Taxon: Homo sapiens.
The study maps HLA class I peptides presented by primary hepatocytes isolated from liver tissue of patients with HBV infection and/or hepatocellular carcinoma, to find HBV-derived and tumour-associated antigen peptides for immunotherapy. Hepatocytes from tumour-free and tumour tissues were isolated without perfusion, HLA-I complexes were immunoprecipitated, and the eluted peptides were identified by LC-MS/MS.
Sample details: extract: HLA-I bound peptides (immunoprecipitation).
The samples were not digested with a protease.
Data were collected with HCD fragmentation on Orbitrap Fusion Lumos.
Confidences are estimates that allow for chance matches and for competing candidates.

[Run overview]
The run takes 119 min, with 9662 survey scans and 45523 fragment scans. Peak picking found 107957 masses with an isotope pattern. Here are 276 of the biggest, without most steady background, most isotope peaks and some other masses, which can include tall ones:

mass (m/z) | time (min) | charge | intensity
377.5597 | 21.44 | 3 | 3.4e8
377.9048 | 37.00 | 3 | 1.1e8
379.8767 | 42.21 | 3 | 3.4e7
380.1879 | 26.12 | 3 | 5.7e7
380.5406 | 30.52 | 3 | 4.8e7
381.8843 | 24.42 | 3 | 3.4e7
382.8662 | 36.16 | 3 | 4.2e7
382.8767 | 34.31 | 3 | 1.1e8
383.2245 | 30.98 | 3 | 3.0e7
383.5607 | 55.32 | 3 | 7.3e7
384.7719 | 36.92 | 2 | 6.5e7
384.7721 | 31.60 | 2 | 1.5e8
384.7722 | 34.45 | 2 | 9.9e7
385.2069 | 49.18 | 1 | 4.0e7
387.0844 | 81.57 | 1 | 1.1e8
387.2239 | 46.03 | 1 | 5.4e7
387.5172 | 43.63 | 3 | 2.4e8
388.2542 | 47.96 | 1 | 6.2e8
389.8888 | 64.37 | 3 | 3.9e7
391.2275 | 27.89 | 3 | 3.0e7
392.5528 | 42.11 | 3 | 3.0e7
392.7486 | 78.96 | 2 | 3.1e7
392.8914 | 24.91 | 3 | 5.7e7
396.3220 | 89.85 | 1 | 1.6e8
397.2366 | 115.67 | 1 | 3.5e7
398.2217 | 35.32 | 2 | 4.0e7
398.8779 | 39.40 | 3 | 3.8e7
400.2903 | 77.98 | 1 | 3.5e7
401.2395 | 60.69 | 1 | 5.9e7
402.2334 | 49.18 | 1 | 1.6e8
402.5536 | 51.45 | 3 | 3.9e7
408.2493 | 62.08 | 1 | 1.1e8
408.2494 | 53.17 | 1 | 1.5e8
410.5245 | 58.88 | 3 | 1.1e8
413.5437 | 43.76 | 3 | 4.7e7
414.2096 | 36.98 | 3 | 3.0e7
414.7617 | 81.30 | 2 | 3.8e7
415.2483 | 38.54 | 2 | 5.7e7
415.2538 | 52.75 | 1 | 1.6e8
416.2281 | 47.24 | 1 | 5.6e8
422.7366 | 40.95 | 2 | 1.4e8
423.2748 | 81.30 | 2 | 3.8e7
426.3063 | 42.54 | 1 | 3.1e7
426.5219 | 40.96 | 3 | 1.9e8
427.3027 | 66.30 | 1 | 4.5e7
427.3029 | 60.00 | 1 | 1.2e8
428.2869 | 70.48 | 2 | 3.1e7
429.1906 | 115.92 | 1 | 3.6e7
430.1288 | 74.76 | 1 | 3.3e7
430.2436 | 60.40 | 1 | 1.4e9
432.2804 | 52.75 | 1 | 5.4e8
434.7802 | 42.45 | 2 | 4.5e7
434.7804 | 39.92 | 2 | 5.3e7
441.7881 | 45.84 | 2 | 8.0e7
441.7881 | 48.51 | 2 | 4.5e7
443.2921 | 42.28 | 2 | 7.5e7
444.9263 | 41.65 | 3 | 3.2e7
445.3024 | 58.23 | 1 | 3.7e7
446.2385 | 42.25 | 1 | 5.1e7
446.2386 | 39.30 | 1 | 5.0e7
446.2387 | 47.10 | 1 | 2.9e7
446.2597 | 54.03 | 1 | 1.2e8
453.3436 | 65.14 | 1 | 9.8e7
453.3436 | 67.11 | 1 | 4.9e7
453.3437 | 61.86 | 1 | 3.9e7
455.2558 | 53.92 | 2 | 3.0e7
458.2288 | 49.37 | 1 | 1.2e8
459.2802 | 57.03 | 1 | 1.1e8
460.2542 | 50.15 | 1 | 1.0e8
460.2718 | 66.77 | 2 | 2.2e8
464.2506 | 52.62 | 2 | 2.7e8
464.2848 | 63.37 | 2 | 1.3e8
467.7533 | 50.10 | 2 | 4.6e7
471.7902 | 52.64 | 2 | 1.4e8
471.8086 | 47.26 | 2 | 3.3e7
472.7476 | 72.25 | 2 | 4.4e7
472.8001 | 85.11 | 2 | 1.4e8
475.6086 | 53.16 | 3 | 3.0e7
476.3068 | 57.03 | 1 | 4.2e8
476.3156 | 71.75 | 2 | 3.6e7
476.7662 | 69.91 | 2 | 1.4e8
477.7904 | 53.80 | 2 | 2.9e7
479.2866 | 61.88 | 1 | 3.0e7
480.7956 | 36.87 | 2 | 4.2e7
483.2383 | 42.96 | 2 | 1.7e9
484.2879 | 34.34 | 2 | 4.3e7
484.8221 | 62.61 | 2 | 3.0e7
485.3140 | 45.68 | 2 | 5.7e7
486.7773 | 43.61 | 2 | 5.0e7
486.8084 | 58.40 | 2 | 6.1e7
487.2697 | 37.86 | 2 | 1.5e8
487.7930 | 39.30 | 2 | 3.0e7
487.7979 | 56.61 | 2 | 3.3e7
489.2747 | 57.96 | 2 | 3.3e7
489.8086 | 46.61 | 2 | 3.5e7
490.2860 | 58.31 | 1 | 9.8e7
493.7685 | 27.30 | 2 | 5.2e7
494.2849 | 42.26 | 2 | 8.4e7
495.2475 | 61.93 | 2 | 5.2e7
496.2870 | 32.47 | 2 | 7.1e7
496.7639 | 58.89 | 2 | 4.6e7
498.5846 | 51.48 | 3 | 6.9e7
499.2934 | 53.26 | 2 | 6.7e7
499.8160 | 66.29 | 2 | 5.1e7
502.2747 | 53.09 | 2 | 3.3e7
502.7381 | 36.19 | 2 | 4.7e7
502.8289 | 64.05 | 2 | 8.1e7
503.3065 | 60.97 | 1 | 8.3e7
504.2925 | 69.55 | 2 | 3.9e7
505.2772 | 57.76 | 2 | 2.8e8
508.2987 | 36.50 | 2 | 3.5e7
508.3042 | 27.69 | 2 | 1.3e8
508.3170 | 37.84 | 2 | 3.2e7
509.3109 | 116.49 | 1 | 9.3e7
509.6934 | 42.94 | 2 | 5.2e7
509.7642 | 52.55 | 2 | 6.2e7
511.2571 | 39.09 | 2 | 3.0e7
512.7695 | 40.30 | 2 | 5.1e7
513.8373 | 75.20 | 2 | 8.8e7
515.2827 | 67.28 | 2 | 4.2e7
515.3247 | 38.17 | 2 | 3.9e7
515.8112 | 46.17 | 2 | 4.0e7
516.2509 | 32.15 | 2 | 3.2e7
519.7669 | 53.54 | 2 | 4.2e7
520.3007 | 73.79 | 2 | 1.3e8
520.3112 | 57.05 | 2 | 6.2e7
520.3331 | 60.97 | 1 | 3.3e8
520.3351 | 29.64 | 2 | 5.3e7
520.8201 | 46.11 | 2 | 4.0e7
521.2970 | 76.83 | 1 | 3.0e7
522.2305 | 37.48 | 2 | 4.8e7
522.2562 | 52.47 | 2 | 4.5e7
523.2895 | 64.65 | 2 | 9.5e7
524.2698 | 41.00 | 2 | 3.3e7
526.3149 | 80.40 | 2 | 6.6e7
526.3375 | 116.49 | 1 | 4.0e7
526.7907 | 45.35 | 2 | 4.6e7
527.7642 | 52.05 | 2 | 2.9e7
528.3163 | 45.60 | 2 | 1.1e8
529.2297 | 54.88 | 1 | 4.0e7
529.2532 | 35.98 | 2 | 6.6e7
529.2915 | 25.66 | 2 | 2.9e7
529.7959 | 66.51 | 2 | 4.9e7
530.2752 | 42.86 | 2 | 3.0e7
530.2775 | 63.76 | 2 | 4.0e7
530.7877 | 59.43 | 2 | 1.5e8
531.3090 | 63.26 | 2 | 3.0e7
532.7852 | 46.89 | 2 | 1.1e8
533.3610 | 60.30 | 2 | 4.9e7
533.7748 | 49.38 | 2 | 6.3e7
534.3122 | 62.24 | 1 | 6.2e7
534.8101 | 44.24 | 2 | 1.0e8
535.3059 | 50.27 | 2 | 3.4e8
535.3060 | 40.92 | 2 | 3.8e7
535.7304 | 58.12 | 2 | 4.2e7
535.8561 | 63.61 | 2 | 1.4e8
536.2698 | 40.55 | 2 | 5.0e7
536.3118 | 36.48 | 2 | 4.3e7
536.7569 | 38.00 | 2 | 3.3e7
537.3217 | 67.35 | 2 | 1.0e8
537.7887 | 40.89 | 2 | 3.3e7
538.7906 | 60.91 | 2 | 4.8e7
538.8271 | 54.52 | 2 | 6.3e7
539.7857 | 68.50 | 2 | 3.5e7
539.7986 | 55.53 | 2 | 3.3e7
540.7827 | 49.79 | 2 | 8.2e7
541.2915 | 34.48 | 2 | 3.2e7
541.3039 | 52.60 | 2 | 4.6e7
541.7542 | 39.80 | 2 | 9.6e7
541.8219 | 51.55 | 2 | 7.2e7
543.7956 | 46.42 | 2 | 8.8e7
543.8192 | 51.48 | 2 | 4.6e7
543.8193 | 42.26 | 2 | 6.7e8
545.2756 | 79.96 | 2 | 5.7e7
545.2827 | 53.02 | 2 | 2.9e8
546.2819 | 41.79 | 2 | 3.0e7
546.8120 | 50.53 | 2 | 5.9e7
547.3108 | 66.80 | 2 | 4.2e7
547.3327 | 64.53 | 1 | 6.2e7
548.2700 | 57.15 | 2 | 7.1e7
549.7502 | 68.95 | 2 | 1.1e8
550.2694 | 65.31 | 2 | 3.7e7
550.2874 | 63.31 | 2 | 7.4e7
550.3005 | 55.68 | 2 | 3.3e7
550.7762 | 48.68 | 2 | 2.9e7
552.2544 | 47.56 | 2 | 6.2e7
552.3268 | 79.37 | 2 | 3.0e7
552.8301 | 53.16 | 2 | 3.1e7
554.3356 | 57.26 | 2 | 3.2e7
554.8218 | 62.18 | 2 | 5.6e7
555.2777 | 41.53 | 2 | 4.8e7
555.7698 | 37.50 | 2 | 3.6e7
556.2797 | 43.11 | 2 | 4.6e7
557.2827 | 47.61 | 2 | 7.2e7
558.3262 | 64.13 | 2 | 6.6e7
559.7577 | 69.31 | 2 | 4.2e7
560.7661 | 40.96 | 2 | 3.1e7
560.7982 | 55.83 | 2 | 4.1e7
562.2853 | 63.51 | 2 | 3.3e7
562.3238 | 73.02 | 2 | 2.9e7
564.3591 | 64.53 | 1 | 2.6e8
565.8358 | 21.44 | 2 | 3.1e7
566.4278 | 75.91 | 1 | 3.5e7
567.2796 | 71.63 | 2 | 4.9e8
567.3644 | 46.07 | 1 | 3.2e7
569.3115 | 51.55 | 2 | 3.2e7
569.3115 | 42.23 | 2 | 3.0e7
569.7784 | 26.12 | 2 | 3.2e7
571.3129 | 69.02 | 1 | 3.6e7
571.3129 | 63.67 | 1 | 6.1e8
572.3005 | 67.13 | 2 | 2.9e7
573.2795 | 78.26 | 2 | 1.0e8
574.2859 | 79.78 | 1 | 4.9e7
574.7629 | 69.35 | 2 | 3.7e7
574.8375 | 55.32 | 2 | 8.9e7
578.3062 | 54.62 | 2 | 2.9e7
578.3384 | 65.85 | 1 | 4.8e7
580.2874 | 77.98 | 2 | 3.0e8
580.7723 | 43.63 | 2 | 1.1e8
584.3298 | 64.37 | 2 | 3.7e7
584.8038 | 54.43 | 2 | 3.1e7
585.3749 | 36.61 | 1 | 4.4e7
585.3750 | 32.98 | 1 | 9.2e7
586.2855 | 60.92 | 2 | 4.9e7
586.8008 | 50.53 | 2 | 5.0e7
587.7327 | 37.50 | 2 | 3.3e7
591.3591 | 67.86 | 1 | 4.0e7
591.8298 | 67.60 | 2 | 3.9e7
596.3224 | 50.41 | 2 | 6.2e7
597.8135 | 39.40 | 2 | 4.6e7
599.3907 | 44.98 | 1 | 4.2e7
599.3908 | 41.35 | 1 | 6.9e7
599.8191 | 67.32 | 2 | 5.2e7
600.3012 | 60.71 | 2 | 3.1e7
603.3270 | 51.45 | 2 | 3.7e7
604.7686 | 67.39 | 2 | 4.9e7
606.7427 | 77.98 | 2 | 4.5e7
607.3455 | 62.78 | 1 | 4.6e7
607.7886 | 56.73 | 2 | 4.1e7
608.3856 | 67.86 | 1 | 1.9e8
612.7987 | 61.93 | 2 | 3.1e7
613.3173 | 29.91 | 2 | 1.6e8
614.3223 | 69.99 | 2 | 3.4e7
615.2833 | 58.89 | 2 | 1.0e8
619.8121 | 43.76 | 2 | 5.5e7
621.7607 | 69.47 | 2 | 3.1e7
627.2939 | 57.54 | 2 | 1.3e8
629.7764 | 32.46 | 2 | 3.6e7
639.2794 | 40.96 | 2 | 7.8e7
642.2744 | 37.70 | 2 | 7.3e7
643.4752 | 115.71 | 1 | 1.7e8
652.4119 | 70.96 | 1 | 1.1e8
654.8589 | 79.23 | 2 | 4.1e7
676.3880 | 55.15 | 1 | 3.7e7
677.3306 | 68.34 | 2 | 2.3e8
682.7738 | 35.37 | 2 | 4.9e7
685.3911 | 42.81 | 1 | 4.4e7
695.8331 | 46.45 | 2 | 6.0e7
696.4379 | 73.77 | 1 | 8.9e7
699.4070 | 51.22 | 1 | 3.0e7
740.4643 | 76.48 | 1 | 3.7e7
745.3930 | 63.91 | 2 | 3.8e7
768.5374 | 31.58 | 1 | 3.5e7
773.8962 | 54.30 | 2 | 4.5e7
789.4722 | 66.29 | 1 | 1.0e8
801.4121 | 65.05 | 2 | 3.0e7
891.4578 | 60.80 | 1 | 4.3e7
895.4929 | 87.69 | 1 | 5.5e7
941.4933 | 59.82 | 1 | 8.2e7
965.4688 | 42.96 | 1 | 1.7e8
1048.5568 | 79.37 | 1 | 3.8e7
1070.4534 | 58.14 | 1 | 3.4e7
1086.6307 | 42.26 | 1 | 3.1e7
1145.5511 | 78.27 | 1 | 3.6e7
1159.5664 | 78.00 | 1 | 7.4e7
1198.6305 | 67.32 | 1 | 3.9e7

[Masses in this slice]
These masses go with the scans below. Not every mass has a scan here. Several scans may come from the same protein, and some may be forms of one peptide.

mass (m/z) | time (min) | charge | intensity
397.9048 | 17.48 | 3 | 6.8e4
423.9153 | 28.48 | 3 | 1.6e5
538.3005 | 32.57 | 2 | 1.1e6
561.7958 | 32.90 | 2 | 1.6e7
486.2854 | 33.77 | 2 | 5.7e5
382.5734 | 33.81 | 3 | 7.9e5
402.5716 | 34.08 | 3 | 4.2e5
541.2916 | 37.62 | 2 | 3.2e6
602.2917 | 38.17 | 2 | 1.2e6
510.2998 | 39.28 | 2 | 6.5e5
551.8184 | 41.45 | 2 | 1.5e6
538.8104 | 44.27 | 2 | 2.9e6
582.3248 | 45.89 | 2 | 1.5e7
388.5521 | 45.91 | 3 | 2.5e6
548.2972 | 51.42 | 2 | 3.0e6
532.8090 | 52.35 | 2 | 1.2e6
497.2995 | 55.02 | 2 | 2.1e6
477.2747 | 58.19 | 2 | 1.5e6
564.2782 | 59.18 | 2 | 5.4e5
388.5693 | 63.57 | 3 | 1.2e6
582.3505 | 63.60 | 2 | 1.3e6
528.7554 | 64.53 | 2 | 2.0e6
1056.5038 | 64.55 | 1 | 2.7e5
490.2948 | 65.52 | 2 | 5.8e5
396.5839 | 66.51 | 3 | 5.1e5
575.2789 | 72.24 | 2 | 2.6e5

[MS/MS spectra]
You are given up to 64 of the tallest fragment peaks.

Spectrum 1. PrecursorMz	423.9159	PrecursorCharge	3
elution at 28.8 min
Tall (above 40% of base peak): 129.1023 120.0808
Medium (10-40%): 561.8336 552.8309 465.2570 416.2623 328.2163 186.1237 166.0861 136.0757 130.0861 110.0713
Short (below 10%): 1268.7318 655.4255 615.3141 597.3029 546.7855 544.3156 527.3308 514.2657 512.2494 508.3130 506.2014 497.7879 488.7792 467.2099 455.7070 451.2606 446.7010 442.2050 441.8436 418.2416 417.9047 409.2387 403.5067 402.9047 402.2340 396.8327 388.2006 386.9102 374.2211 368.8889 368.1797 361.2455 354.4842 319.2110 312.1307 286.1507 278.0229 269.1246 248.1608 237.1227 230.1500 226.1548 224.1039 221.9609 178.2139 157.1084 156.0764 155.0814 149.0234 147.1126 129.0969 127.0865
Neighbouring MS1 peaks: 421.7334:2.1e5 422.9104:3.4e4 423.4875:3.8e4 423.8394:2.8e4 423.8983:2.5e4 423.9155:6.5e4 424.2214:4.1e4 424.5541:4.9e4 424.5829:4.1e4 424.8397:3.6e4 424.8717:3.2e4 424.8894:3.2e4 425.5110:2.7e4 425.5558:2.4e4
Labelled peaks: 166.0861 -> y1 +F, 514.2657 -> y4 +YGK, 615.3141 -> y5 +T, 286.1507 -> b2 +ER, 527.3308 -> b4 +LK, 655.4255 -> b5 +K, 328.2163 -> b5²⁺, 488.7792 -> b8²⁺ +TYG, 552.8309 -> b9²⁺ +K, 597.3029 -> y5-H2O, 269.1246 -> b2-NH3, 319.2110 -> b5-H2O²⁺, 544.3156 -> b9-NH3²⁺, 418.2416 -> prec-NH3³⁺, 120.0808 -> imm F, 136.0757 -> imm Y
Potential peptides:
#1 ERLKKTYGKF [firm]
Protein: A-kinase anchor protein 13 (AKAP13, Q12802)

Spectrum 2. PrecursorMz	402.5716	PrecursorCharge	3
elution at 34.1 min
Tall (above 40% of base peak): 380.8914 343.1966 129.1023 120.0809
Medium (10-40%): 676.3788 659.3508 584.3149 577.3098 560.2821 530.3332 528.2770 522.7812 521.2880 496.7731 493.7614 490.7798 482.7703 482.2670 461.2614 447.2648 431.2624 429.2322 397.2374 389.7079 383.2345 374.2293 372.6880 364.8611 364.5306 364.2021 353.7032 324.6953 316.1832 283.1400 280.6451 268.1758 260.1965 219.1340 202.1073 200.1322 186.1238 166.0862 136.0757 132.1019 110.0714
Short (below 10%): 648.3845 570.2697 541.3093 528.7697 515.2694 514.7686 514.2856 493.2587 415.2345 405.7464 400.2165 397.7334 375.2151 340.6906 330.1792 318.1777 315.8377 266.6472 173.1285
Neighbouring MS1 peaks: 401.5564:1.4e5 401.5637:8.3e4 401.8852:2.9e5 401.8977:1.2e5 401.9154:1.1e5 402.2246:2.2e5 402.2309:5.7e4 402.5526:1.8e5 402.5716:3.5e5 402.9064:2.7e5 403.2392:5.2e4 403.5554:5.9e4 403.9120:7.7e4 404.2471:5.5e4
Labelled peaks: 132.1019 -> y1 +L, 260.1965 -> y2 +K, 431.2624 -> y4 +NG, 530.3332 -> y5 +V, 461.2614 -> y8²⁺ +YEV, 577.3098 -> b4, 676.3788 -> b5 +V, 268.1758 -> b2-NH3, 560.2821 -> b4-NH3, 280.6451 -> b4-NH3²⁺, 659.3508 -> b5-NH3, 330.1792 -> b5-NH3²⁺, 648.3845 -> a5, 136.0757 -> imm Y
Potential peptides:
#1 KRYEVVNGKL [firm]
Protein: Beta-1,3-galactosyl-O-glycosyl-glycoprotein beta-1,6-N-acetylglucosaminyltransferase (GCNT1, Q02742)

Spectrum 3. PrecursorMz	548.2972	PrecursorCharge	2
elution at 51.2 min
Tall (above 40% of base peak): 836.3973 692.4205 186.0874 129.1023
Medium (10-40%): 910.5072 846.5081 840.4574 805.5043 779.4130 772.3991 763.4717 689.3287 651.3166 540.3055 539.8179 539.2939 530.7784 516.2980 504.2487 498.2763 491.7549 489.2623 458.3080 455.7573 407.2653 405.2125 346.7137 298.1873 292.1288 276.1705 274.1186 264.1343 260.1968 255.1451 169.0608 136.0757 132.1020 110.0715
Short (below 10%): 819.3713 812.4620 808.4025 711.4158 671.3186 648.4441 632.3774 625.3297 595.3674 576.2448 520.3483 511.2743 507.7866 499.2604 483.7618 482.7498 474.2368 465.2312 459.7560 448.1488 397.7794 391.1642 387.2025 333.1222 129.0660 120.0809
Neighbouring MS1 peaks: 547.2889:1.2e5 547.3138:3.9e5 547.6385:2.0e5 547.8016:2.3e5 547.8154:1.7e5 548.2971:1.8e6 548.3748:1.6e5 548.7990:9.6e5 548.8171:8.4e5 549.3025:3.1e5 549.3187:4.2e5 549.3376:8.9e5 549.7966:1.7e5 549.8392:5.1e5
Labelled peaks: 132.1020 -> y1 +I, 260.1968 -> y2 +K, 407.2653 -> y3 +F, 520.3483 -> y4 +I, 648.4441 -> y5 +K, 763.4717 -> y6 +D, 910.5072 -> y7 +M[Oxidation], 455.7573 -> y7²⁺, 186.0874 -> b2 +GQ, 333.1222 -> b3 +M[Oxidation], 448.1488 -> b4 +D, 576.2448 -> b5 +K, 689.3287 -> b6 +I, 836.3973 -> b7 +F, 482.7498 -> b8²⁺ +K, 846.5081 -> y7-CH4SO, 511.2743 -> y8-NH3²⁺, 169.0608 -> b2-NH3, 625.3297 -> b6-CH4SO, 671.3186 -> b6-H2O, 772.3991 -> b7-CH4SO, 819.3713 -> b7-NH3, 474.2368 -> b8-NH3²⁺, 808.4025 -> a7, 516.2980 -> prec-CH4SO²⁺, 539.2939 -> prec-H2O²⁺, 391.1642 -> int. M[Oxidation]DK, 504.2487 -> int. M[Oxidation]DKI, 120.0809 -> imm F
Potential peptides:
#1 GQM[Oxidation]DKIFKI [firm]
Protein: Telomerase protein component 1 (TEP1, Q99973)
Probably mixed in: QYLPHVARL (2+), giving 292.1288 -> b2, 405.2125 -> b3, 458.3080 -> y4, 595.3674 -> y5, 692.4205 -> y6, 805.5043 -> y7

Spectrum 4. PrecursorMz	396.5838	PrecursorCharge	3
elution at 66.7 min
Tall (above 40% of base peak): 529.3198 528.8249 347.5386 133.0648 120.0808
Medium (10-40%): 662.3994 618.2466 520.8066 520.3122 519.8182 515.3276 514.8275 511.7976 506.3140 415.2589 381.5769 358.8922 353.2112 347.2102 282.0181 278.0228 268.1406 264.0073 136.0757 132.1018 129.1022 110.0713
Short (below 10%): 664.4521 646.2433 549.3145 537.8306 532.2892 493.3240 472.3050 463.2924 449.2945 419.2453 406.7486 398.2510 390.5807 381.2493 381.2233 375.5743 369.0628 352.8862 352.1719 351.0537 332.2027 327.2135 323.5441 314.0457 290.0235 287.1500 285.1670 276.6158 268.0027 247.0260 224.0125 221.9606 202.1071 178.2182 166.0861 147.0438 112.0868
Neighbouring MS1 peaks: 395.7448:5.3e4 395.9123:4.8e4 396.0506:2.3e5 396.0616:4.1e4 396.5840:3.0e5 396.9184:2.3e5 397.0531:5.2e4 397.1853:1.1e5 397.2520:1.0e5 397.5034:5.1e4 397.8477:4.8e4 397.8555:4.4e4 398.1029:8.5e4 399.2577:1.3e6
Labelled peaks: 132.1018 -> y1 +L, 515.3276 -> y4 +RLN, 662.3994 -> y5 +F, 285.1670 -> b2 +QR, 398.2510 -> b3 +L, 415.2589 -> b6²⁺ +KFR, 528.8249 -> b8²⁺ +LN, 268.1406 -> b2-NH3, 381.2233 -> b3-NH3, 406.7486 -> b6-NH3²⁺, 463.2924 -> b7-NH3²⁺, 519.8182 -> b8-H2O²⁺, 520.3122 -> b8-NH3²⁺, 390.5807 -> prec-H2O³⁺, 112.0868 -> imm R-NH3, 120.0808 -> imm F
Potential peptides:
#1 QRLKFRLNL [firm]
Protein: Proteasome subunit beta type-3 (PSMB3, P49720)

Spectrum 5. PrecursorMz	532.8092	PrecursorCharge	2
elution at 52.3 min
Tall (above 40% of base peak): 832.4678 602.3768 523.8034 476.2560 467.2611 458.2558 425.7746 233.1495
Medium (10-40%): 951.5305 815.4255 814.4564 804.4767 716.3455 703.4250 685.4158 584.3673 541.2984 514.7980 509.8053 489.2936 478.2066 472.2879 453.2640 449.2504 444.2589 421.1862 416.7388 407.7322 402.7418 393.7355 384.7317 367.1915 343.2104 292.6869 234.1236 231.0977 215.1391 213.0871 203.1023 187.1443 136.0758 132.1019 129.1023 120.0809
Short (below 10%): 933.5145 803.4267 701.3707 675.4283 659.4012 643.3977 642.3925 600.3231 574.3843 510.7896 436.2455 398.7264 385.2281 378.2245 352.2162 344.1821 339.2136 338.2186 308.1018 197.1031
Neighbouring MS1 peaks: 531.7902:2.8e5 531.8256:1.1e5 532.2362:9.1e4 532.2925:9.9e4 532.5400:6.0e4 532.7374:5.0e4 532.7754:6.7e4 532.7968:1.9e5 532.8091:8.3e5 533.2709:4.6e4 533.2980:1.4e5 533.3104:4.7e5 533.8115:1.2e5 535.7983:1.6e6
Labelled peaks: 132.1019 -> y1 +L, 233.1495 -> y2 +T, 489.2936 -> b4, 602.3768 -> b5 +L, 703.4250 -> b6 +T, 352.2162 -> b6²⁺, 832.4678 -> b7 +E, 416.7388 -> b7²⁺, 933.5145 -> b8 +T, 467.2611 -> b8²⁺, 215.1391 -> y2-H2O, 344.1821 -> y3-H2O, 197.1031 -> b2-NH3, 584.3673 -> b5-H2O, 292.6869 -> b5-H2O²⁺, 685.4158 -> b6-H2O, 343.2104 -> b6-H2O²⁺, 814.4564 -> b7-H2O, 407.7322 -> b7-H2O²⁺, 458.2558 -> b8-H2O²⁺, 574.3843 -> a5, 675.4283 -> a6, 804.4767 -> a7, 523.8034 -> prec-H2O²⁺, 203.1023 -> int. TE-CO, 213.0871 -> int. TE-H2O, 231.0977 -> int. TE, 120.0809 -> imm F
Potential peptides:
#1 GRFKLTETL [firm]
Protein: Probable helicase with zinc finger domain (HELZ, P42694)

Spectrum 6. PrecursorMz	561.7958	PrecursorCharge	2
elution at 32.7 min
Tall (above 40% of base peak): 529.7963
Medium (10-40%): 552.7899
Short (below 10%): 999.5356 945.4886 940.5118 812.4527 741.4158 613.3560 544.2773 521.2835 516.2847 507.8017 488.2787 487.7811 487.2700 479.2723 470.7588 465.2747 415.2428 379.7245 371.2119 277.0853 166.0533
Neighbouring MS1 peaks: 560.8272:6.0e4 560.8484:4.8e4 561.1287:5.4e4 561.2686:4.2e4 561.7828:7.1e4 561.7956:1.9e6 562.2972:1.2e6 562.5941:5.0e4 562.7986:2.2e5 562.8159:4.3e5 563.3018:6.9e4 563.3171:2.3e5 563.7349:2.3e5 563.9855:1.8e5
Labelled peaks: 166.0533 -> y1 +M[Oxidation], 379.7245 -> b6²⁺, 415.2428 -> b7²⁺ +A, 479.2723 -> b8²⁺ +Q, 277.0853 -> y2-NH3, 613.3560 -> b5-NH3, 741.4158 -> b6-NH3, 371.2119 -> b6-NH3²⁺, 812.4527 -> b7-NH3, 940.5118 -> b8-NH3, 470.7588 -> b8-NH3²⁺, 529.7963 -> prec-CH4SO²⁺, 552.7899 -> prec-H2O²⁺
Potential peptides:
#1 RRFGIQAQM[Oxidation] [good]
Protein: Proteasome subunit beta type-3 (PSMB3, P49720)

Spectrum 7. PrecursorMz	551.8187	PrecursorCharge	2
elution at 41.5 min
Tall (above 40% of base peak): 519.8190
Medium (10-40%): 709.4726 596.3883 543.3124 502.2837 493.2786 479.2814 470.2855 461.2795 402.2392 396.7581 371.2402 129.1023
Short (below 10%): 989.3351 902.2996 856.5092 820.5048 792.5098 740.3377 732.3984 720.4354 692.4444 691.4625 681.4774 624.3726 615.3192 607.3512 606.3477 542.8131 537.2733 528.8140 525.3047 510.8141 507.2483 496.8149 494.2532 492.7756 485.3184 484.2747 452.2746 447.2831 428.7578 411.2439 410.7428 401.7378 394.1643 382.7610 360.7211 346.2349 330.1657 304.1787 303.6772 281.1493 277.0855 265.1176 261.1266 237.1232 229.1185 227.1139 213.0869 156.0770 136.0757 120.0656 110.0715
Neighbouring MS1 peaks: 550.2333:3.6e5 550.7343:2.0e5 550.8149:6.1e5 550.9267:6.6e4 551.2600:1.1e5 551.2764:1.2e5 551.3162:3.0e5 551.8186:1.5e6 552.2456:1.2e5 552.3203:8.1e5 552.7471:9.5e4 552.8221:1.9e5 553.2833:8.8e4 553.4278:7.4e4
Labelled peaks: 394.1643 -> y3 +M[Oxidation]EV, 507.2483 -> y4 +L, 732.3984 -> y6 +PK, 371.2402 -> b3 +RLT, 596.3883 -> b5 +PK, 709.4726 -> b6 +L, 856.5092 -> b7 +M[Oxidation], 428.7578 -> b7²⁺, 493.2786 -> b8²⁺ +E, 229.1185 -> y2-H2O, 330.1657 -> y3-CH4SO, 691.4625 -> b6-H2O, 692.4444 -> b6-NH3, 346.2349 -> b6-H2O²⁺, 792.5098 -> b7-CH4SO, 484.2747 -> b8-H2O²⁺, 681.4774 -> a6, 519.8190 -> prec-CH4SO²⁺, 542.8131 -> prec-H2O²⁺, 615.3192 -> int. PKLM[Oxidation]E, 543.3124 -> prec-H2O²⁺ M+1
Potential peptides:
#1 RLTPKLM[Oxidation]EV [firm]
Protein: Eukaryotic translation initiation factor 3 subunit H (EIF3H, O15372)

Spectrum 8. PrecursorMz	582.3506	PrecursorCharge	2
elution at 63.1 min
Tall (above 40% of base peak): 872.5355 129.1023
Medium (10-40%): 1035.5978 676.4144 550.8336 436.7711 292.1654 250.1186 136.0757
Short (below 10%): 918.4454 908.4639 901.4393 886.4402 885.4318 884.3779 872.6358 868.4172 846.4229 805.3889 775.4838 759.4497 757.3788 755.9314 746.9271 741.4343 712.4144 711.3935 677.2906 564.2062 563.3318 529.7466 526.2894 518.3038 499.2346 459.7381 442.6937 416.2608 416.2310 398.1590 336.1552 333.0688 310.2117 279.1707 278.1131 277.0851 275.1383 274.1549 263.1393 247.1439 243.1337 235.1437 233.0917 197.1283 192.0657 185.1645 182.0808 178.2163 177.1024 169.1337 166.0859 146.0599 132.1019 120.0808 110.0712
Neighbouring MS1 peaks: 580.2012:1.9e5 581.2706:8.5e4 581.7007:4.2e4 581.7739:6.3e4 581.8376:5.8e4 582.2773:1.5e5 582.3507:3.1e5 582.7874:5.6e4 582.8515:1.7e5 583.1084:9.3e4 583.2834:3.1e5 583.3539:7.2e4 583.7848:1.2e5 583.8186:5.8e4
Labelled peaks: 132.1019 -> y1 +I, 416.2608 -> y3 +QR, 563.3318 -> y4 +F, 676.4144 -> y5 +L, 775.4838 -> y6 +V, 872.5355 -> y7 +P, 436.7711 -> y7²⁺, 1035.5978 -> y8 +Y, 518.3038 -> y8²⁺, 292.1654 -> b2 +KY, 274.1549 -> b2-H2O, 275.1383 -> b2-NH3, 169.1337 -> int. PV-CO, 197.1283 -> int. PV, 310.2117 -> int. PVL, 120.0808 -> imm F, 136.0757 -> imm Y
Potential peptides:
#1 KYPVLFQRI [firm]
Protein: A-kinase anchor protein 13 (AKAP13, Q12802)

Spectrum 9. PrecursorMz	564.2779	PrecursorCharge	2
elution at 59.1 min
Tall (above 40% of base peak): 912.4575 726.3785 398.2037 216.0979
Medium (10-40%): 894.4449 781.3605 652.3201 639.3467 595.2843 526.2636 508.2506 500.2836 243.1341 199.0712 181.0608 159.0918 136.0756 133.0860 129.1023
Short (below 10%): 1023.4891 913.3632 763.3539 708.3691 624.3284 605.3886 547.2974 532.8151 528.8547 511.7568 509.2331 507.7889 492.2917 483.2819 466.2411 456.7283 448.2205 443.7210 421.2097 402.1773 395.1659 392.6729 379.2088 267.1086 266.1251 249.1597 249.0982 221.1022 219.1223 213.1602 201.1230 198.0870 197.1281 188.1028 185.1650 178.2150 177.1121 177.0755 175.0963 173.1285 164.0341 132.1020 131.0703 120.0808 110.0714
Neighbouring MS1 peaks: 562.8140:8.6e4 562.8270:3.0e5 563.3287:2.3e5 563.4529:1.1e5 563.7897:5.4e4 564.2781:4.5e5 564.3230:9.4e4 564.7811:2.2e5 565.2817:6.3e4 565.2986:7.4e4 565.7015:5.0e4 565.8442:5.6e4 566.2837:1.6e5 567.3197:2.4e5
Labelled peaks: 132.1020 -> y1 +I, 398.2037 -> y3 +HE, 526.2636 -> y4 +Q, 639.3467 -> y5 +L, 726.3785 -> y6 +S, 912.4575 -> y7 +W, 456.7283 -> y7²⁺, 216.0979 -> b2 +SQ, 402.1773 -> b3 +W, 243.1341 -> y2-H2O, 508.2506 -> y4-H2O, 509.2331 -> y4-NH3, 708.3691 -> y6-H2O, 894.4449 -> y7-H2O, 448.2205 -> y7-NH3²⁺, 1023.4891 -> y8-NH3, 511.7568 -> y8-H2O²⁺, 198.0870 -> b2-H2O, 199.0712 -> b2-NH3, 188.1028 -> a2, 173.1285 -> int. SL-CO, 201.1230 -> int. SL, 249.0982 -> int. HE-H2O, 266.1251 -> int. QH, 267.1086 -> int. HE, 379.2088 -> int. LQH, 395.1659 -> int. QHE, 466.2411 -> int. SLQH, 110.0714 -> imm H, 159.0918 -> imm W
Potential peptides:
#1 SQWSLQHEI [firm]
Protein: Nucleoporin SEH1 (SEH1L, Q96EE3)

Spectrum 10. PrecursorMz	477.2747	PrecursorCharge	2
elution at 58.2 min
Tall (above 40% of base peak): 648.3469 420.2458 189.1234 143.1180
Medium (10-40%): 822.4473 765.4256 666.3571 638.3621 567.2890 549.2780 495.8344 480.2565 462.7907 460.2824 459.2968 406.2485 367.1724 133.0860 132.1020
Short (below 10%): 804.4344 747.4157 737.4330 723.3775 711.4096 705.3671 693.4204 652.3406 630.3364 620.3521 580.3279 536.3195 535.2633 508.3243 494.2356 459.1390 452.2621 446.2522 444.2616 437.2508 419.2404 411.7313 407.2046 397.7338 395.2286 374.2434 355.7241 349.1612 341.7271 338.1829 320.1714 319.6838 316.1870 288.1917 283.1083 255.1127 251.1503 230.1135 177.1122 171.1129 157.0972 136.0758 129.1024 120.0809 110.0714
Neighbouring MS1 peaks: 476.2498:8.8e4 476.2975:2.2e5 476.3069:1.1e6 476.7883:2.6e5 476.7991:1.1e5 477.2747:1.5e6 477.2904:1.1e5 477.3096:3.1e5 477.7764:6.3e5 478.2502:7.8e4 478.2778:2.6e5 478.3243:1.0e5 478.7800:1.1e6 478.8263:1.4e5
Labelled peaks: 132.1020 -> y1 +I, 189.1234 -> y2 +G, 288.1917 -> y3 +V, 230.1135 -> b2 +TQ, 367.1724 -> b3 +H, 480.2565 -> b4 +L, 567.2890 -> b5 +S, 666.3571 -> b6 +V, 765.4256 -> b7 +V, 822.4473 -> b8 +G, 411.7313 -> b8²⁺, 171.1129 -> y2-H2O, 349.1612 -> b3-H2O, 549.2780 -> b5-H2O, 648.3469 -> b6-H2O, 747.4157 -> b7-H2O, 804.4344 -> b8-H2O, 452.2621 -> a4, 638.3621 -> a6, 737.4330 -> a7, 129.1024 -> int. VG-CO, 157.0972 -> int. VG, 251.1503 -> int. HL, 320.1714 -> int. HLS-H2O, 338.1829 -> int. HLS, 437.2508 -> int. HLSV, 110.0714 -> imm H
Potential peptides:
#1 TQHLSVVGI [firm]
Protein: Solute carrier organic anion transporter family member 2B1 (SLCO2B1, O94956)

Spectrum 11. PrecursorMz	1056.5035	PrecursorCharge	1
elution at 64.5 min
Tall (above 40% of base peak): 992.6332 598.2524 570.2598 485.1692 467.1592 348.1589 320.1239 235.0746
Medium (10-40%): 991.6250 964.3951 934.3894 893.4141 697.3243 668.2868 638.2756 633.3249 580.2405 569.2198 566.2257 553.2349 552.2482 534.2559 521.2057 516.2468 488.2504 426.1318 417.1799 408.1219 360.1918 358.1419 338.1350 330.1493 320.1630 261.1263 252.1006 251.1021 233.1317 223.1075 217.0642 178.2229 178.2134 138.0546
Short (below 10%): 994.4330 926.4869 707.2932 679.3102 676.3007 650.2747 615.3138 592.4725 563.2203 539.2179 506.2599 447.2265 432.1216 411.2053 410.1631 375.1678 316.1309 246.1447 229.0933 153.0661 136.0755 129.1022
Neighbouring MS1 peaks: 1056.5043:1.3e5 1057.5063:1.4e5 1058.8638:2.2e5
Labelled peaks: 246.1447 -> y2 +NL, 360.1918 -> y3 +N, 251.1021 -> b2 +SY, 338.1350 -> b3 +S, 485.1692 -> b4 +M[Oxidation], 598.2524 -> b5 +I, 697.3243 -> b6 +V, 467.1592 -> b4-H2O, 534.2559 -> b5-CH4SO, 580.2405 -> b5-H2O, 633.3249 -> b6-CH4SO, 679.3102 -> b6-H2O, 223.1075 -> a2, 570.2598 -> a5, 330.1493 -> int. SM[Oxidation]I-H2O, 348.1589 -> int. SM[Oxidation]I, 447.2265 -> int. SM[Oxidation]IV, 136.0755 -> imm Y
Potential peptides:
#1 SYSM[Oxidation]IVNNL [firm]
Protein: Calcyclin-binding protein (CACYBP, Q9HB71)

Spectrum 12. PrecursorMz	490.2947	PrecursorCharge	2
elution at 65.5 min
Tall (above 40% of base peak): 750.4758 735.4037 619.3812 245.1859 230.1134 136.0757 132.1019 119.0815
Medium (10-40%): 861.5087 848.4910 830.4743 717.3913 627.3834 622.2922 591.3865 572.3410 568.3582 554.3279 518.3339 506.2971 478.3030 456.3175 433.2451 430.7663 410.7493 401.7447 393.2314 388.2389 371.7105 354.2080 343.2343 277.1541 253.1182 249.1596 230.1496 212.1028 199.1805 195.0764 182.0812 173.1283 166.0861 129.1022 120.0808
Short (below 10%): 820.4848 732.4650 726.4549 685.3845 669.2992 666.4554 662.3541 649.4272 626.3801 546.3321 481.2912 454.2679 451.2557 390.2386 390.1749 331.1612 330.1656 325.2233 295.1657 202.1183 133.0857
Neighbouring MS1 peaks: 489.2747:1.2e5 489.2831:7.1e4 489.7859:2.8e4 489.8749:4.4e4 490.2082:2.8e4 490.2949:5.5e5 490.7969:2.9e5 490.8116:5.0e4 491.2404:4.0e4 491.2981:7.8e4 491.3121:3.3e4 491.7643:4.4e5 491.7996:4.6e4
Labelled peaks: 132.1019 -> y1 +I, 245.1859 -> y2 +L, 649.4272 -> y5 +KLY, 750.4758 -> y6 +T, 230.1134 -> b2 +TQ, 331.1612 -> b3 +T, 572.3410 -> b5 +KL, 735.4037 -> b6 +Y, 848.4910 -> b7 +L, 390.2386 -> y3-H2O, 732.4650 -> y6-H2O, 861.5087 -> y7-NH3, 430.7663 -> y7-H2O²⁺, 212.1028 -> b2-H2O, 554.3279 -> b5-H2O, 717.3913 -> b6-H2O, 830.4743 -> b7-H2O, 202.1183 -> a2, 481.2912 -> prec-H2O²⁺, 230.1496 -> int. TK, 249.1596 -> int. LY-CO, 277.1541 -> int. LY, 325.2233 -> int. TKL-H2O, 343.2343 -> int. TKL, 506.2971 -> int. TKLY, 518.3339 -> int. KLYL, 136.0757 -> imm Y
Potential peptides:
#1 TQTKLYLI [firm]
Protein: SNF-related serine/threonine-protein kinase (SNRK, Q9NRH2)

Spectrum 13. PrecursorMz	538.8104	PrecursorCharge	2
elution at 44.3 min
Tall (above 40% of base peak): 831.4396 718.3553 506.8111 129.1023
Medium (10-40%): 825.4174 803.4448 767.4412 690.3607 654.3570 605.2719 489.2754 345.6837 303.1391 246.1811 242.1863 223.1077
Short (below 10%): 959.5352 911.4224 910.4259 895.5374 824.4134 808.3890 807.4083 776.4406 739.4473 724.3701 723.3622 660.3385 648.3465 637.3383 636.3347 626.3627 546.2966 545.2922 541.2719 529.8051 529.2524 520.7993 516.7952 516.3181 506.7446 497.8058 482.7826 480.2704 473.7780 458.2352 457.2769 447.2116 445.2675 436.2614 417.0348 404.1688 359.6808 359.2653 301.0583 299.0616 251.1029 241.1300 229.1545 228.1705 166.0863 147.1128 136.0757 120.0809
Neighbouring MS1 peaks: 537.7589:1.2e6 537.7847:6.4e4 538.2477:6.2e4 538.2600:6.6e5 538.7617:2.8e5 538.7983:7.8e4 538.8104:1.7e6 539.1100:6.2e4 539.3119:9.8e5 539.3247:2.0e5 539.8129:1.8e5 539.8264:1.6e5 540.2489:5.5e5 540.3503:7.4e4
Labelled peaks: 246.1811 -> y2 +KV, 359.2653 -> y3 +L, 458.2352 -> b4, 605.2719 -> b5 +M[Oxidation], 303.1391 -> b5²⁺, 718.3553 -> b6 +I, 359.6808 -> b6²⁺, 831.4396 -> b7 +L, 959.5352 -> b8 +K, 480.2704 -> b8²⁺, 228.1705 -> y2-H2O, 229.1545 -> y2-NH3, 241.1300 -> b2-NH3, 541.2719 -> b5-CH4SO, 654.3570 -> b6-CH4SO, 767.4412 -> b7-CH4SO, 895.5374 -> b8-CH4SO, 690.3607 -> a6, 803.4448 -> a7, 506.8111 -> prec-CH4SO²⁺, 529.8051 -> prec-H2O²⁺
Potential peptides:
#1 TRAEM[Oxidation]ILKV [firm]
Protein: Vacuolar protein sorting-associated protein 53 homolog (VPS53, Q5VIR6)

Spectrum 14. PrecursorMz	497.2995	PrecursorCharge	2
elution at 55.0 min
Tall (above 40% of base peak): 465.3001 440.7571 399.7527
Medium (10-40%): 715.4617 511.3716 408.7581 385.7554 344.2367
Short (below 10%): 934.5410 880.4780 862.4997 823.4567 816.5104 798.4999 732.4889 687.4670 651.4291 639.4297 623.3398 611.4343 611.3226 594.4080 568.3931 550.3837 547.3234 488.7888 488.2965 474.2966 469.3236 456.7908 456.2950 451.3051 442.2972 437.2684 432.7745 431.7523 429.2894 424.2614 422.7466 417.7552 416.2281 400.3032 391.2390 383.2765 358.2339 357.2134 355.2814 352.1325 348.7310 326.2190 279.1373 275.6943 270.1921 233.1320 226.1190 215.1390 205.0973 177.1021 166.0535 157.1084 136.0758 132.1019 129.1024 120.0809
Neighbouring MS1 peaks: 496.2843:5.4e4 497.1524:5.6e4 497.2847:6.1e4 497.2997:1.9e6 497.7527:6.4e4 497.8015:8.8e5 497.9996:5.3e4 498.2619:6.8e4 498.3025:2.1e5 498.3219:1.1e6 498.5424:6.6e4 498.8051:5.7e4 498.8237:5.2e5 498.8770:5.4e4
Labelled peaks: 132.1019 -> y1 +I, 279.1373 -> y2 +M[Oxidation], 611.3226 -> y5 +KGF, 270.1921 -> b2 +RI, 383.2765 -> b3 +I, 511.3716 -> b4 +K, 568.3931 -> b5 +G, 715.4617 -> b6 +F, 358.2339 -> b6²⁺, 862.4997 -> b7 +M[Oxidation], 431.7523 -> b7²⁺, 215.1390 -> y2-CH4SO, 547.3234 -> y5-CH4SO, 550.3837 -> b5-H2O, 275.6943 -> b5-H2O²⁺, 798.4999 -> b7-CH4SO, 422.7466 -> b7-H2O²⁺, 355.2814 -> a3, 687.4670 -> a6, 465.3001 -> prec-CH4SO²⁺, 488.2965 -> prec-H2O²⁺, 488.7888 -> prec-NH3²⁺, 120.0809 -> imm F
Potential peptides:
#1 RIIKGFM[Oxidation]I [firm]
Protein: Peptidylprolyl isomerase domain and WD repeat-containing protein 1 (PPWD1, Q96BP3)

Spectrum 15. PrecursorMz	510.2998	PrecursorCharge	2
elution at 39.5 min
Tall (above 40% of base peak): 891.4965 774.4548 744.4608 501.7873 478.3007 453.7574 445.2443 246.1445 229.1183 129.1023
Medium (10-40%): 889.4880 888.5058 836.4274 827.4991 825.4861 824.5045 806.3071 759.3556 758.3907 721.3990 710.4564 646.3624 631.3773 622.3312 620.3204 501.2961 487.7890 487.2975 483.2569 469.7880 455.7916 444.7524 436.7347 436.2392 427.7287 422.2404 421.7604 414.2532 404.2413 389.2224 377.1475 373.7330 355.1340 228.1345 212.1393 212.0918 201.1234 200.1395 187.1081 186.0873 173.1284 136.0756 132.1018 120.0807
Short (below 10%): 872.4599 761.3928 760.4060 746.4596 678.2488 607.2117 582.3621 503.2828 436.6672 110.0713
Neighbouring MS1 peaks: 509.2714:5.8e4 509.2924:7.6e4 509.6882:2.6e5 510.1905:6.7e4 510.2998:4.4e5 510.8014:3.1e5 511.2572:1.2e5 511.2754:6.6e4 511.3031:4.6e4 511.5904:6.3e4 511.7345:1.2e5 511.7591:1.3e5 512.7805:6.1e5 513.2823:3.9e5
Labelled peaks: 132.1018 -> y1 +I, 246.1445 -> y2 +N, 503.2828 -> y5 +SGL, 631.3773 -> y6 +K, 744.4608 -> y7 +L, 891.4965 -> y8 +M[Oxidation], 389.2224 -> b3 +KM[Oxidation]L, 774.4548 -> b7, 888.5058 -> b8 +N, 444.7524 -> b8²⁺, 228.1345 -> y2-H2O, 229.1183 -> y2-NH3, 827.4991 -> y8-CH4SO, 212.1393 -> b2-CH4SO, 710.4564 -> b7-CH4SO, 824.5045 -> b8-CH4SO, 436.2392 -> b8-NH3²⁺, 746.4596 -> a7, 478.3007 -> prec-CH4SO²⁺, 501.2961 -> prec-H2O²⁺, 501.7873 -> prec-NH3²⁺
Potential peptides:
#1 KM[Oxidation]LKSGLNI [firm]
Protein: Lanosterol 14-alpha demethylase (CYP51A1, Q16850)

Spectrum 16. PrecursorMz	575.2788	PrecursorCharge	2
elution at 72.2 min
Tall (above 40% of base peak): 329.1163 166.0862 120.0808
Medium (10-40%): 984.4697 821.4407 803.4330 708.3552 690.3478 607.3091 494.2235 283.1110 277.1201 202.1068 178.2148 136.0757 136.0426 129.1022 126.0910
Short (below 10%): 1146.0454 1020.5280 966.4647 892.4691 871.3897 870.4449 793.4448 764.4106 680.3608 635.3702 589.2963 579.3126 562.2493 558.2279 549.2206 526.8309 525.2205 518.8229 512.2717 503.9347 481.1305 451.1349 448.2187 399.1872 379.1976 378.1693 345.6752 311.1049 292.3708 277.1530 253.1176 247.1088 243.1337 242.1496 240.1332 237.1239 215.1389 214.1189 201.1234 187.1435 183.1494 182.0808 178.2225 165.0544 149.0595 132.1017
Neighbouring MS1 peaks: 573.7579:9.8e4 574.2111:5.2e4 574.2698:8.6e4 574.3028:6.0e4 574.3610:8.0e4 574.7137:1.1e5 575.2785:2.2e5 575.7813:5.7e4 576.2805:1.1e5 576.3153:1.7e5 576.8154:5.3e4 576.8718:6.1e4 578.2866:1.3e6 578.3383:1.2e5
Labelled peaks: -
Potential peptides: no reliable match

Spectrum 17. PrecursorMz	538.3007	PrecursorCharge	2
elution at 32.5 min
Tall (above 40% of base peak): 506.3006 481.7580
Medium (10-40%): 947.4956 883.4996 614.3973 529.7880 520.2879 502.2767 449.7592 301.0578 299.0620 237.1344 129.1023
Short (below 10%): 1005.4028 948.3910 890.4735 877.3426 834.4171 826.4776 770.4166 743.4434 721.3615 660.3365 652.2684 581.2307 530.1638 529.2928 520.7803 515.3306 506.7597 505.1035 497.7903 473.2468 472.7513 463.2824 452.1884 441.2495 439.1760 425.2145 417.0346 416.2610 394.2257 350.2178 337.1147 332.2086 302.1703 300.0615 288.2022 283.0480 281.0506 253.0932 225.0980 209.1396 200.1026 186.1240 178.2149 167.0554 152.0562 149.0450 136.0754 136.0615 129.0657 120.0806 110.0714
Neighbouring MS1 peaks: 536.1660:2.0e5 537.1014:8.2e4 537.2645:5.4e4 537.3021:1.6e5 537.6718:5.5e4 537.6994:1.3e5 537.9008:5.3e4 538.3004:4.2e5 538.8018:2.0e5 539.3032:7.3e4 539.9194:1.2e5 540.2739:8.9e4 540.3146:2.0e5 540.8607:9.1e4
Labelled peaks: 288.2022 -> y2 +RI, 416.2610 -> y3 +Q, 515.3306 -> y4 +V, 614.3973 -> y5 +V, 743.4434 -> y6 +E, 890.4735 -> y7 +M[Oxidation], 947.4956 -> y8 +G, 186.1240 -> b2 +KG, 660.3365 -> b6, 472.7513 -> b8²⁺ +QR, 826.4776 -> y7-CH4SO, 883.4996 -> y8-CH4SO, 506.3006 -> prec-CH4SO²⁺, 529.2928 -> prec-H2O²⁺, 529.7880 -> prec-NH3²⁺
Potential peptides:
#1 KGM[Oxidation]EVVQRI [firm]
Protein: Peptidylprolyl isomerase domain and WD repeat-containing protein 1 (PPWD1, Q96BP3)

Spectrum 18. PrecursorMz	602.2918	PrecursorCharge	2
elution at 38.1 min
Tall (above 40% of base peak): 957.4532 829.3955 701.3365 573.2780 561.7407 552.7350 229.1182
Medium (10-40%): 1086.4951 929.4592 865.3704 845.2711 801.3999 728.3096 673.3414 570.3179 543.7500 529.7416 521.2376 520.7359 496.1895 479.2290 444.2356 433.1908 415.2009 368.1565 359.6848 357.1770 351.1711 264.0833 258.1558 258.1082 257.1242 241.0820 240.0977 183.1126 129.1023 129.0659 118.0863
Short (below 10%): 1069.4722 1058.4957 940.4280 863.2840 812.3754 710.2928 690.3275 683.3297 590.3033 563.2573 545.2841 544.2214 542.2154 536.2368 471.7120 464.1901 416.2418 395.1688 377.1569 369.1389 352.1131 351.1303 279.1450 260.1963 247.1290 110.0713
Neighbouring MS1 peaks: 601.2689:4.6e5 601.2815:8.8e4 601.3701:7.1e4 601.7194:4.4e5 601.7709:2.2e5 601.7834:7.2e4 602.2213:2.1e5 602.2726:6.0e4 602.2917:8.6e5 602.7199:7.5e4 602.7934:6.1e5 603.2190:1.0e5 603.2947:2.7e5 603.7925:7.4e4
Labelled peaks: 118.0863 -> y1 +V, 247.1290 -> y2 +E, 258.1558 -> b2 +RT, 444.2356 -> b3 +W, 573.2780 -> b4 +E, 701.3365 -> b5 +Q, 351.1711 -> b5²⁺, 829.3955 -> b6 +Q, 415.2009 -> b6²⁺, 957.4532 -> b7 +Q, 479.2290 -> b7²⁺, 1086.4951 -> b8 +E, 543.7500 -> b8²⁺, 229.1182 -> y2-H2O, 357.1770 -> y3-H2O, 683.3297 -> b5-H2O, 812.3754 -> b6-NH3, 940.4280 -> b7-NH3, 1069.4722 -> b8-NH3, 416.2418 -> a3, 545.2841 -> a4, 673.3414 -> a5, 801.3999 -> a6, 929.4592 -> a7, 1058.4957 -> a8, 240.0977 -> int. EQ-H2O, 257.1242 -> int. QQ, 258.1082 -> int. EQ
Potential peptides:
#1 RTWEQQQEV [firm]
Protein: Drebrin-like protein (DBNL, Q9UJU6)

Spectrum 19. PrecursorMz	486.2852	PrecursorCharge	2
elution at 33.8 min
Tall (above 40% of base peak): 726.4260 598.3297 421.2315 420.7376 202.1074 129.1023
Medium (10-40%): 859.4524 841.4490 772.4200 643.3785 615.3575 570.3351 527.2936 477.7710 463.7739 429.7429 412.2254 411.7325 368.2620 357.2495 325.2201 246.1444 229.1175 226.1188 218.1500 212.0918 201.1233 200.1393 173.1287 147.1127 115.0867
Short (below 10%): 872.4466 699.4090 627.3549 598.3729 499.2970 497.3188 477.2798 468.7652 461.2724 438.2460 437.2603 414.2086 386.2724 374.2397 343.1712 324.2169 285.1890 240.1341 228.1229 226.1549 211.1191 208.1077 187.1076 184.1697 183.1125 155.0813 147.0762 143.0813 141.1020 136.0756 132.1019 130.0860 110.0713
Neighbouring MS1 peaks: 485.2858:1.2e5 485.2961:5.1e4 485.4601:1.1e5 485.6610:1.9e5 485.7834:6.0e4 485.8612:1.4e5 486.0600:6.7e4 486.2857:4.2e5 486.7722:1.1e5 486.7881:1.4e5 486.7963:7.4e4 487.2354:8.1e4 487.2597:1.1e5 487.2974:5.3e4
Labelled peaks: 132.1019 -> y1 +L, 246.1444 -> y2 +N, 374.2397 -> y3 +K, 343.1712 -> b3 +ARD, 414.2086 -> b4 +A, 527.2936 -> b5 +L, 598.3297 -> b6 +A, 726.4260 -> b7 +K, 420.7376 -> b8²⁺ +N, 229.1175 -> y2-NH3, 211.1191 -> b2-NH3, 411.7325 -> b8-H2O²⁺, 412.2254 -> b8-NH3²⁺, 499.2970 -> a5, 570.3351 -> a6, 477.2798 -> prec-H2O²⁺, 477.7710 -> prec-NH3²⁺
Potential peptides:
#1 ARDALAKNL [tentative]
#2 ARDALAKNI [speculative]
These differ only by I and L, which have the same mass.
Protein: Unconventional myosin-Ib (MYO1B, O43795) (or a close relative)

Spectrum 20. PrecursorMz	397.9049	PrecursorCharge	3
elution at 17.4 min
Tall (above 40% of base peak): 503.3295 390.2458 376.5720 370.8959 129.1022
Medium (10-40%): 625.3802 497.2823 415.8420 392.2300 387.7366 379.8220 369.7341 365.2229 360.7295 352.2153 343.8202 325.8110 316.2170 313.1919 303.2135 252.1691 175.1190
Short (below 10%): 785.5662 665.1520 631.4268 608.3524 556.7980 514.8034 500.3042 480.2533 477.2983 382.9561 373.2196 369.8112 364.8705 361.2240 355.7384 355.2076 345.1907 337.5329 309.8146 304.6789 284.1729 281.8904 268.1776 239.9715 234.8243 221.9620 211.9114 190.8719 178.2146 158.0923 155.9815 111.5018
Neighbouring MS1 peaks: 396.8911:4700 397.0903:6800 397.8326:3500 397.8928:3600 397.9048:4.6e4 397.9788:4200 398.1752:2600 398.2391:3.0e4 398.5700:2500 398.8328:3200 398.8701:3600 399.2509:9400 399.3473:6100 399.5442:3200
Labelled peaks: 175.1190 -> y1 +R, 303.2135 -> y2 +K, 390.2458 -> y3 +S, 503.3295 -> y4 +I, 252.1691 -> y4²⁺, 631.4268 -> y5 +K, 316.2170 -> y5²⁺, 355.2076 -> y8³⁺ +RM[Oxidation]E, 345.1907 -> b5²⁺, 158.0923 -> y1-NH3, 373.2196 -> y3-NH3, 268.1776 -> b2-NH3, 497.2823 -> b4-CH4SO, 625.3802 -> b5-CH4SO, 376.5720 -> prec-CH4SO³⁺, 392.2300 -> prec-NH3³⁺
Potential peptides:
#1 KRM[Oxidation]EKISKR [firm]
Protein: ADP-ribosylation factor-binding protein GGA1 (GGA1, Q9UJY5)

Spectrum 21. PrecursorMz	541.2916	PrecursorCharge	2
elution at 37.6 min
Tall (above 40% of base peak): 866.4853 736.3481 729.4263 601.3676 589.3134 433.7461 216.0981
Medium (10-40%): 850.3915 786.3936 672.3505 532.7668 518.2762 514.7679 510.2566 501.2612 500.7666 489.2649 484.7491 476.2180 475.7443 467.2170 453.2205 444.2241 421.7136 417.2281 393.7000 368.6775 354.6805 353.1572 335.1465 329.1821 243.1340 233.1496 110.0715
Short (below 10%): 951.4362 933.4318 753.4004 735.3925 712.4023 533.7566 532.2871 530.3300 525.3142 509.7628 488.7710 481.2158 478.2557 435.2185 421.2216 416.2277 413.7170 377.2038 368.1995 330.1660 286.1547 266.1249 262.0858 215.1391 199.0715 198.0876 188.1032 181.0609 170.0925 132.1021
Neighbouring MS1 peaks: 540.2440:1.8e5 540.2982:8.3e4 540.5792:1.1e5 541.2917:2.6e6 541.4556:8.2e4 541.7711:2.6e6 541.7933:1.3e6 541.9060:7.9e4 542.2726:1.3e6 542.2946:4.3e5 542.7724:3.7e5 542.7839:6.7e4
Labelled peaks: 132.1021 -> y1 +I, 530.3300 -> y4 +RIE, 601.3676 -> y5 +A, 729.4263 -> y6 +Q, 866.4853 -> y7 +H, 433.7461 -> y7²⁺, 216.0981 -> b2 +SQ, 353.1572 -> b3 +H, 481.2158 -> b4 +Q, 354.6805 -> b6²⁺ +AR, 475.7443 -> b8²⁺ +IE, 243.1340 -> y2-H2O, 712.4023 -> y6-NH3, 488.7710 -> y8-H2O²⁺, 489.2649 -> y8-NH3²⁺, 198.0876 -> b2-H2O, 199.0715 -> b2-NH3, 335.1465 -> b3-H2O, 188.1032 -> a2, 453.2205 -> a4, 532.2871 -> prec-H2O²⁺, 266.1249 -> int. QH, 110.0715 -> imm H
Potential peptides:
#1 SQHQARIEI [firm]
Protein: Endoplasmic reticulum chaperone BiP (HSPA5, P11021)

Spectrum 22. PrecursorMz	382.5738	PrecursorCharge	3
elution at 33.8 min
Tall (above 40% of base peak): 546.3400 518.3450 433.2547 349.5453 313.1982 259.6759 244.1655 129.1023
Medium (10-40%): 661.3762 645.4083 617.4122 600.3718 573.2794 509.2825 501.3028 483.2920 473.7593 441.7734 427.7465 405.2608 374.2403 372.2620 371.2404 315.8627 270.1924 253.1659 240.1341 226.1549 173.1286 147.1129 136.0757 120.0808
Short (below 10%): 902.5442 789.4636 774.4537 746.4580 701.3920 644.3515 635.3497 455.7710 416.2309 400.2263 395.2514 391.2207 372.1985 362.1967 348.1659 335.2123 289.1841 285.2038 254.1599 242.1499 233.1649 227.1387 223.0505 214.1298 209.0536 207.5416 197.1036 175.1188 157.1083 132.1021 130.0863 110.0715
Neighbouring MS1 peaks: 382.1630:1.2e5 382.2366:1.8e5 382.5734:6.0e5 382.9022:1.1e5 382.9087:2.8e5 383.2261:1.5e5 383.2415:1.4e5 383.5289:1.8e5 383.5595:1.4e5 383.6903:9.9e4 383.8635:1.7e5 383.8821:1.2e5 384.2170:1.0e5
Labelled peaks: 147.1129 -> y1 +K, 244.1655 -> y2 +P, 372.2620 -> y3 +K, 501.3028 -> y4 +E, 600.3718 -> y5 +V, 270.1924 -> b2 +IR, 433.2547 -> b3 +Y, 546.3400 -> b4 +L, 645.4083 -> b5 +V, 774.4537 -> b6 +E, 902.5442 -> b7 +K, 129.1023 -> y1-H2O, 130.0863 -> y1-NH3, 226.1549 -> y2-H2O, 227.1387 -> y2-NH3, 483.2920 -> y4-H2O, 242.1499 -> y4-H2O²⁺, 253.1659 -> b2-NH3, 416.2309 -> b3-NH3, 405.2608 -> a3, 518.3450 -> a4, 617.4122 -> a5, 746.4580 -> a6, 136.0757 -> imm Y
Potential peptides:
#1 IRYLVEKPK [firm]
Protein: Actin-related protein 10 (ACTR10, Q9NZ32)

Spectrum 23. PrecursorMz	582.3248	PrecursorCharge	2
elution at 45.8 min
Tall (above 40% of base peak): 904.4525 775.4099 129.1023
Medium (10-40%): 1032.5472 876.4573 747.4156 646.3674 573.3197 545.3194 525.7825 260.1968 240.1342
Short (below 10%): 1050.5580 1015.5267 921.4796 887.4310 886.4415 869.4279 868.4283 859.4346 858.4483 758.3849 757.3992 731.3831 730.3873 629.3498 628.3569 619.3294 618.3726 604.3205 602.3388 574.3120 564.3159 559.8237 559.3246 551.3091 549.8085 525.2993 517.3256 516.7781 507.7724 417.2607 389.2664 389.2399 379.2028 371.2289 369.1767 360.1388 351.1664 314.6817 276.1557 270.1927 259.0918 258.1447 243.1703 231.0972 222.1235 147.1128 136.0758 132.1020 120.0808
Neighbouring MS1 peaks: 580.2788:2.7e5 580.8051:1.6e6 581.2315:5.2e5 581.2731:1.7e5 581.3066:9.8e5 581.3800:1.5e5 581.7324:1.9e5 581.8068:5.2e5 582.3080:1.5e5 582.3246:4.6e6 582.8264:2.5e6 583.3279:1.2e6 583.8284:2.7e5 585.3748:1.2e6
Labelled peaks: 132.1020 -> y1 +I, 260.1968 -> y2 +K, 389.2399 -> y3 +E, 619.3294 -> y5 +TE, 270.1927 -> b2 +RL, 417.2607 -> b3 +F, 545.3194 -> b4 +Q, 646.3674 -> b5 +T, 775.4099 -> b6 +E, 904.4525 -> b7 +E, 1032.5472 -> b8 +K, 516.7781 -> b8²⁺, 243.1703 -> y2-NH3, 371.2289 -> y3-H2O, 628.3569 -> b5-H2O, 314.6817 -> b5-H2O²⁺, 757.3992 -> b6-H2O, 758.3849 -> b6-NH3, 379.2028 -> b6-H2O²⁺, 886.4415 -> b7-H2O, 887.4310 -> b7-NH3, 1015.5267 -> b8-NH3, 507.7724 -> b8-H2O²⁺, 389.2664 -> a3, 517.3256 -> a4, 618.3726 -> a5, 747.4156 -> a6, 876.4573 -> a7, 573.3197 -> prec-H2O²⁺, 231.0972 -> int. TE, 240.1342 -> int. EK-H2O, 258.1447 -> int. EK, 259.0918 -> int. EE, 360.1388 -> int. TEE, 120.0808 -> imm F
Potential peptides:
#1 RLFQTEEKI [firm]
Protein: Zinc finger CCCH-type with G patch domain-containing protein (ZGPAT, Q8N5A5)

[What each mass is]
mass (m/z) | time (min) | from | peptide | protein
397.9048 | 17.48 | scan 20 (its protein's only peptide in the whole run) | KRM[Oxidation]EKISKR | GGA1 (rests on one peptide)
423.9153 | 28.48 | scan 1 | ERLKKTYGKF | AKAP13
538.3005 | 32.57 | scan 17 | KGM[Oxidation]EVVQRI | PPWD1
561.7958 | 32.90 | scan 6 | RRFGIQAQM[Oxidation] | PSMB3
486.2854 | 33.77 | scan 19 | ARDALAKNL (I or L uncertain) | MYO1B (or a close relative)
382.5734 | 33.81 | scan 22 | IRYLVEKPK | ACTR10
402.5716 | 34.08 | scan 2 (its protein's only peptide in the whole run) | KRYEVVNGKL | GCNT1 (rests on one peptide)
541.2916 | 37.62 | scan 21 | SQHQARIEI | HSPA5
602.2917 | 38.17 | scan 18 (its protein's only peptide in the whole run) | RTWEQQQEV | DBNL (rests on one peptide)
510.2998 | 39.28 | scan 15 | KM[Oxidation]LKSGLNI | CYP51A1
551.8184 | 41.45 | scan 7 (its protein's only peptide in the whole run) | RLTPKLM[Oxidation]EV | EIF3H (rests on one peptide)
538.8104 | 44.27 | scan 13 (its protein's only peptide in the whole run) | TRAEM[Oxidation]ILKV | VPS53 (rests on one peptide)
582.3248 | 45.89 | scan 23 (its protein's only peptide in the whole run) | RLFQTEEKI | ZGPAT (rests on one peptide)
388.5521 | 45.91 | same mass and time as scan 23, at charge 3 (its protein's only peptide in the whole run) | RLFQTEEKI | ZGPAT (rests on one peptide)
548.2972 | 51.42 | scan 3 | GQM[Oxidation]DKIFKI | TEP1
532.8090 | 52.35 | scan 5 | GRFKLTETL | HELZ
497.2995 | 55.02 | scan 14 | RIIKGFM[Oxidation]I | PPWD1
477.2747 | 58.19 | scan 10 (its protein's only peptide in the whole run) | TQHLSVVGI | SLCO2B1 (rests on one peptide)
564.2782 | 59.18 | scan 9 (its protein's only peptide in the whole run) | SQWSLQHEI | SEH1L (rests on one peptide)
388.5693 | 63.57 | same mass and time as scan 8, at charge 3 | KYPVLFQRI | AKAP13
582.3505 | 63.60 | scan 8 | KYPVLFQRI | AKAP13
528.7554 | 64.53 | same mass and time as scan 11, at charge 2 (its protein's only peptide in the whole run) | SYSM[Oxidation]IVNNL | CACYBP (rests on one peptide)
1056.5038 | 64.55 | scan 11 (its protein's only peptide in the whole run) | SYSM[Oxidation]IVNNL | CACYBP (rests on one peptide)
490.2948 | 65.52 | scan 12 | TQTKLYLI | SNRK
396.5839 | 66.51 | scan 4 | QRLKFRLNL | PSMB3
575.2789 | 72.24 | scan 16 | unknown | -

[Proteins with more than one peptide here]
- Scans 1 and 8: 2 peptides of A-kinase anchor protein 13 (AKAP13, Q12802). These scans cover residues 2091-2100 and 2152-2160 of its 2813 residues.
- Scans 4 and 6: 2 peptides of Proteasome subunit beta type-3 (PSMB3, P49720). These scans cover residues 26-34 and 65-73 of its 205 residues.
- Scans 14 and 17: 2 peptides of Peptidylprolyl isomerase domain and WD repeat-containing protein 1 (PPWD1, Q96BP3). These scans cover residues 535-542 and 614-622 of its 646 residues.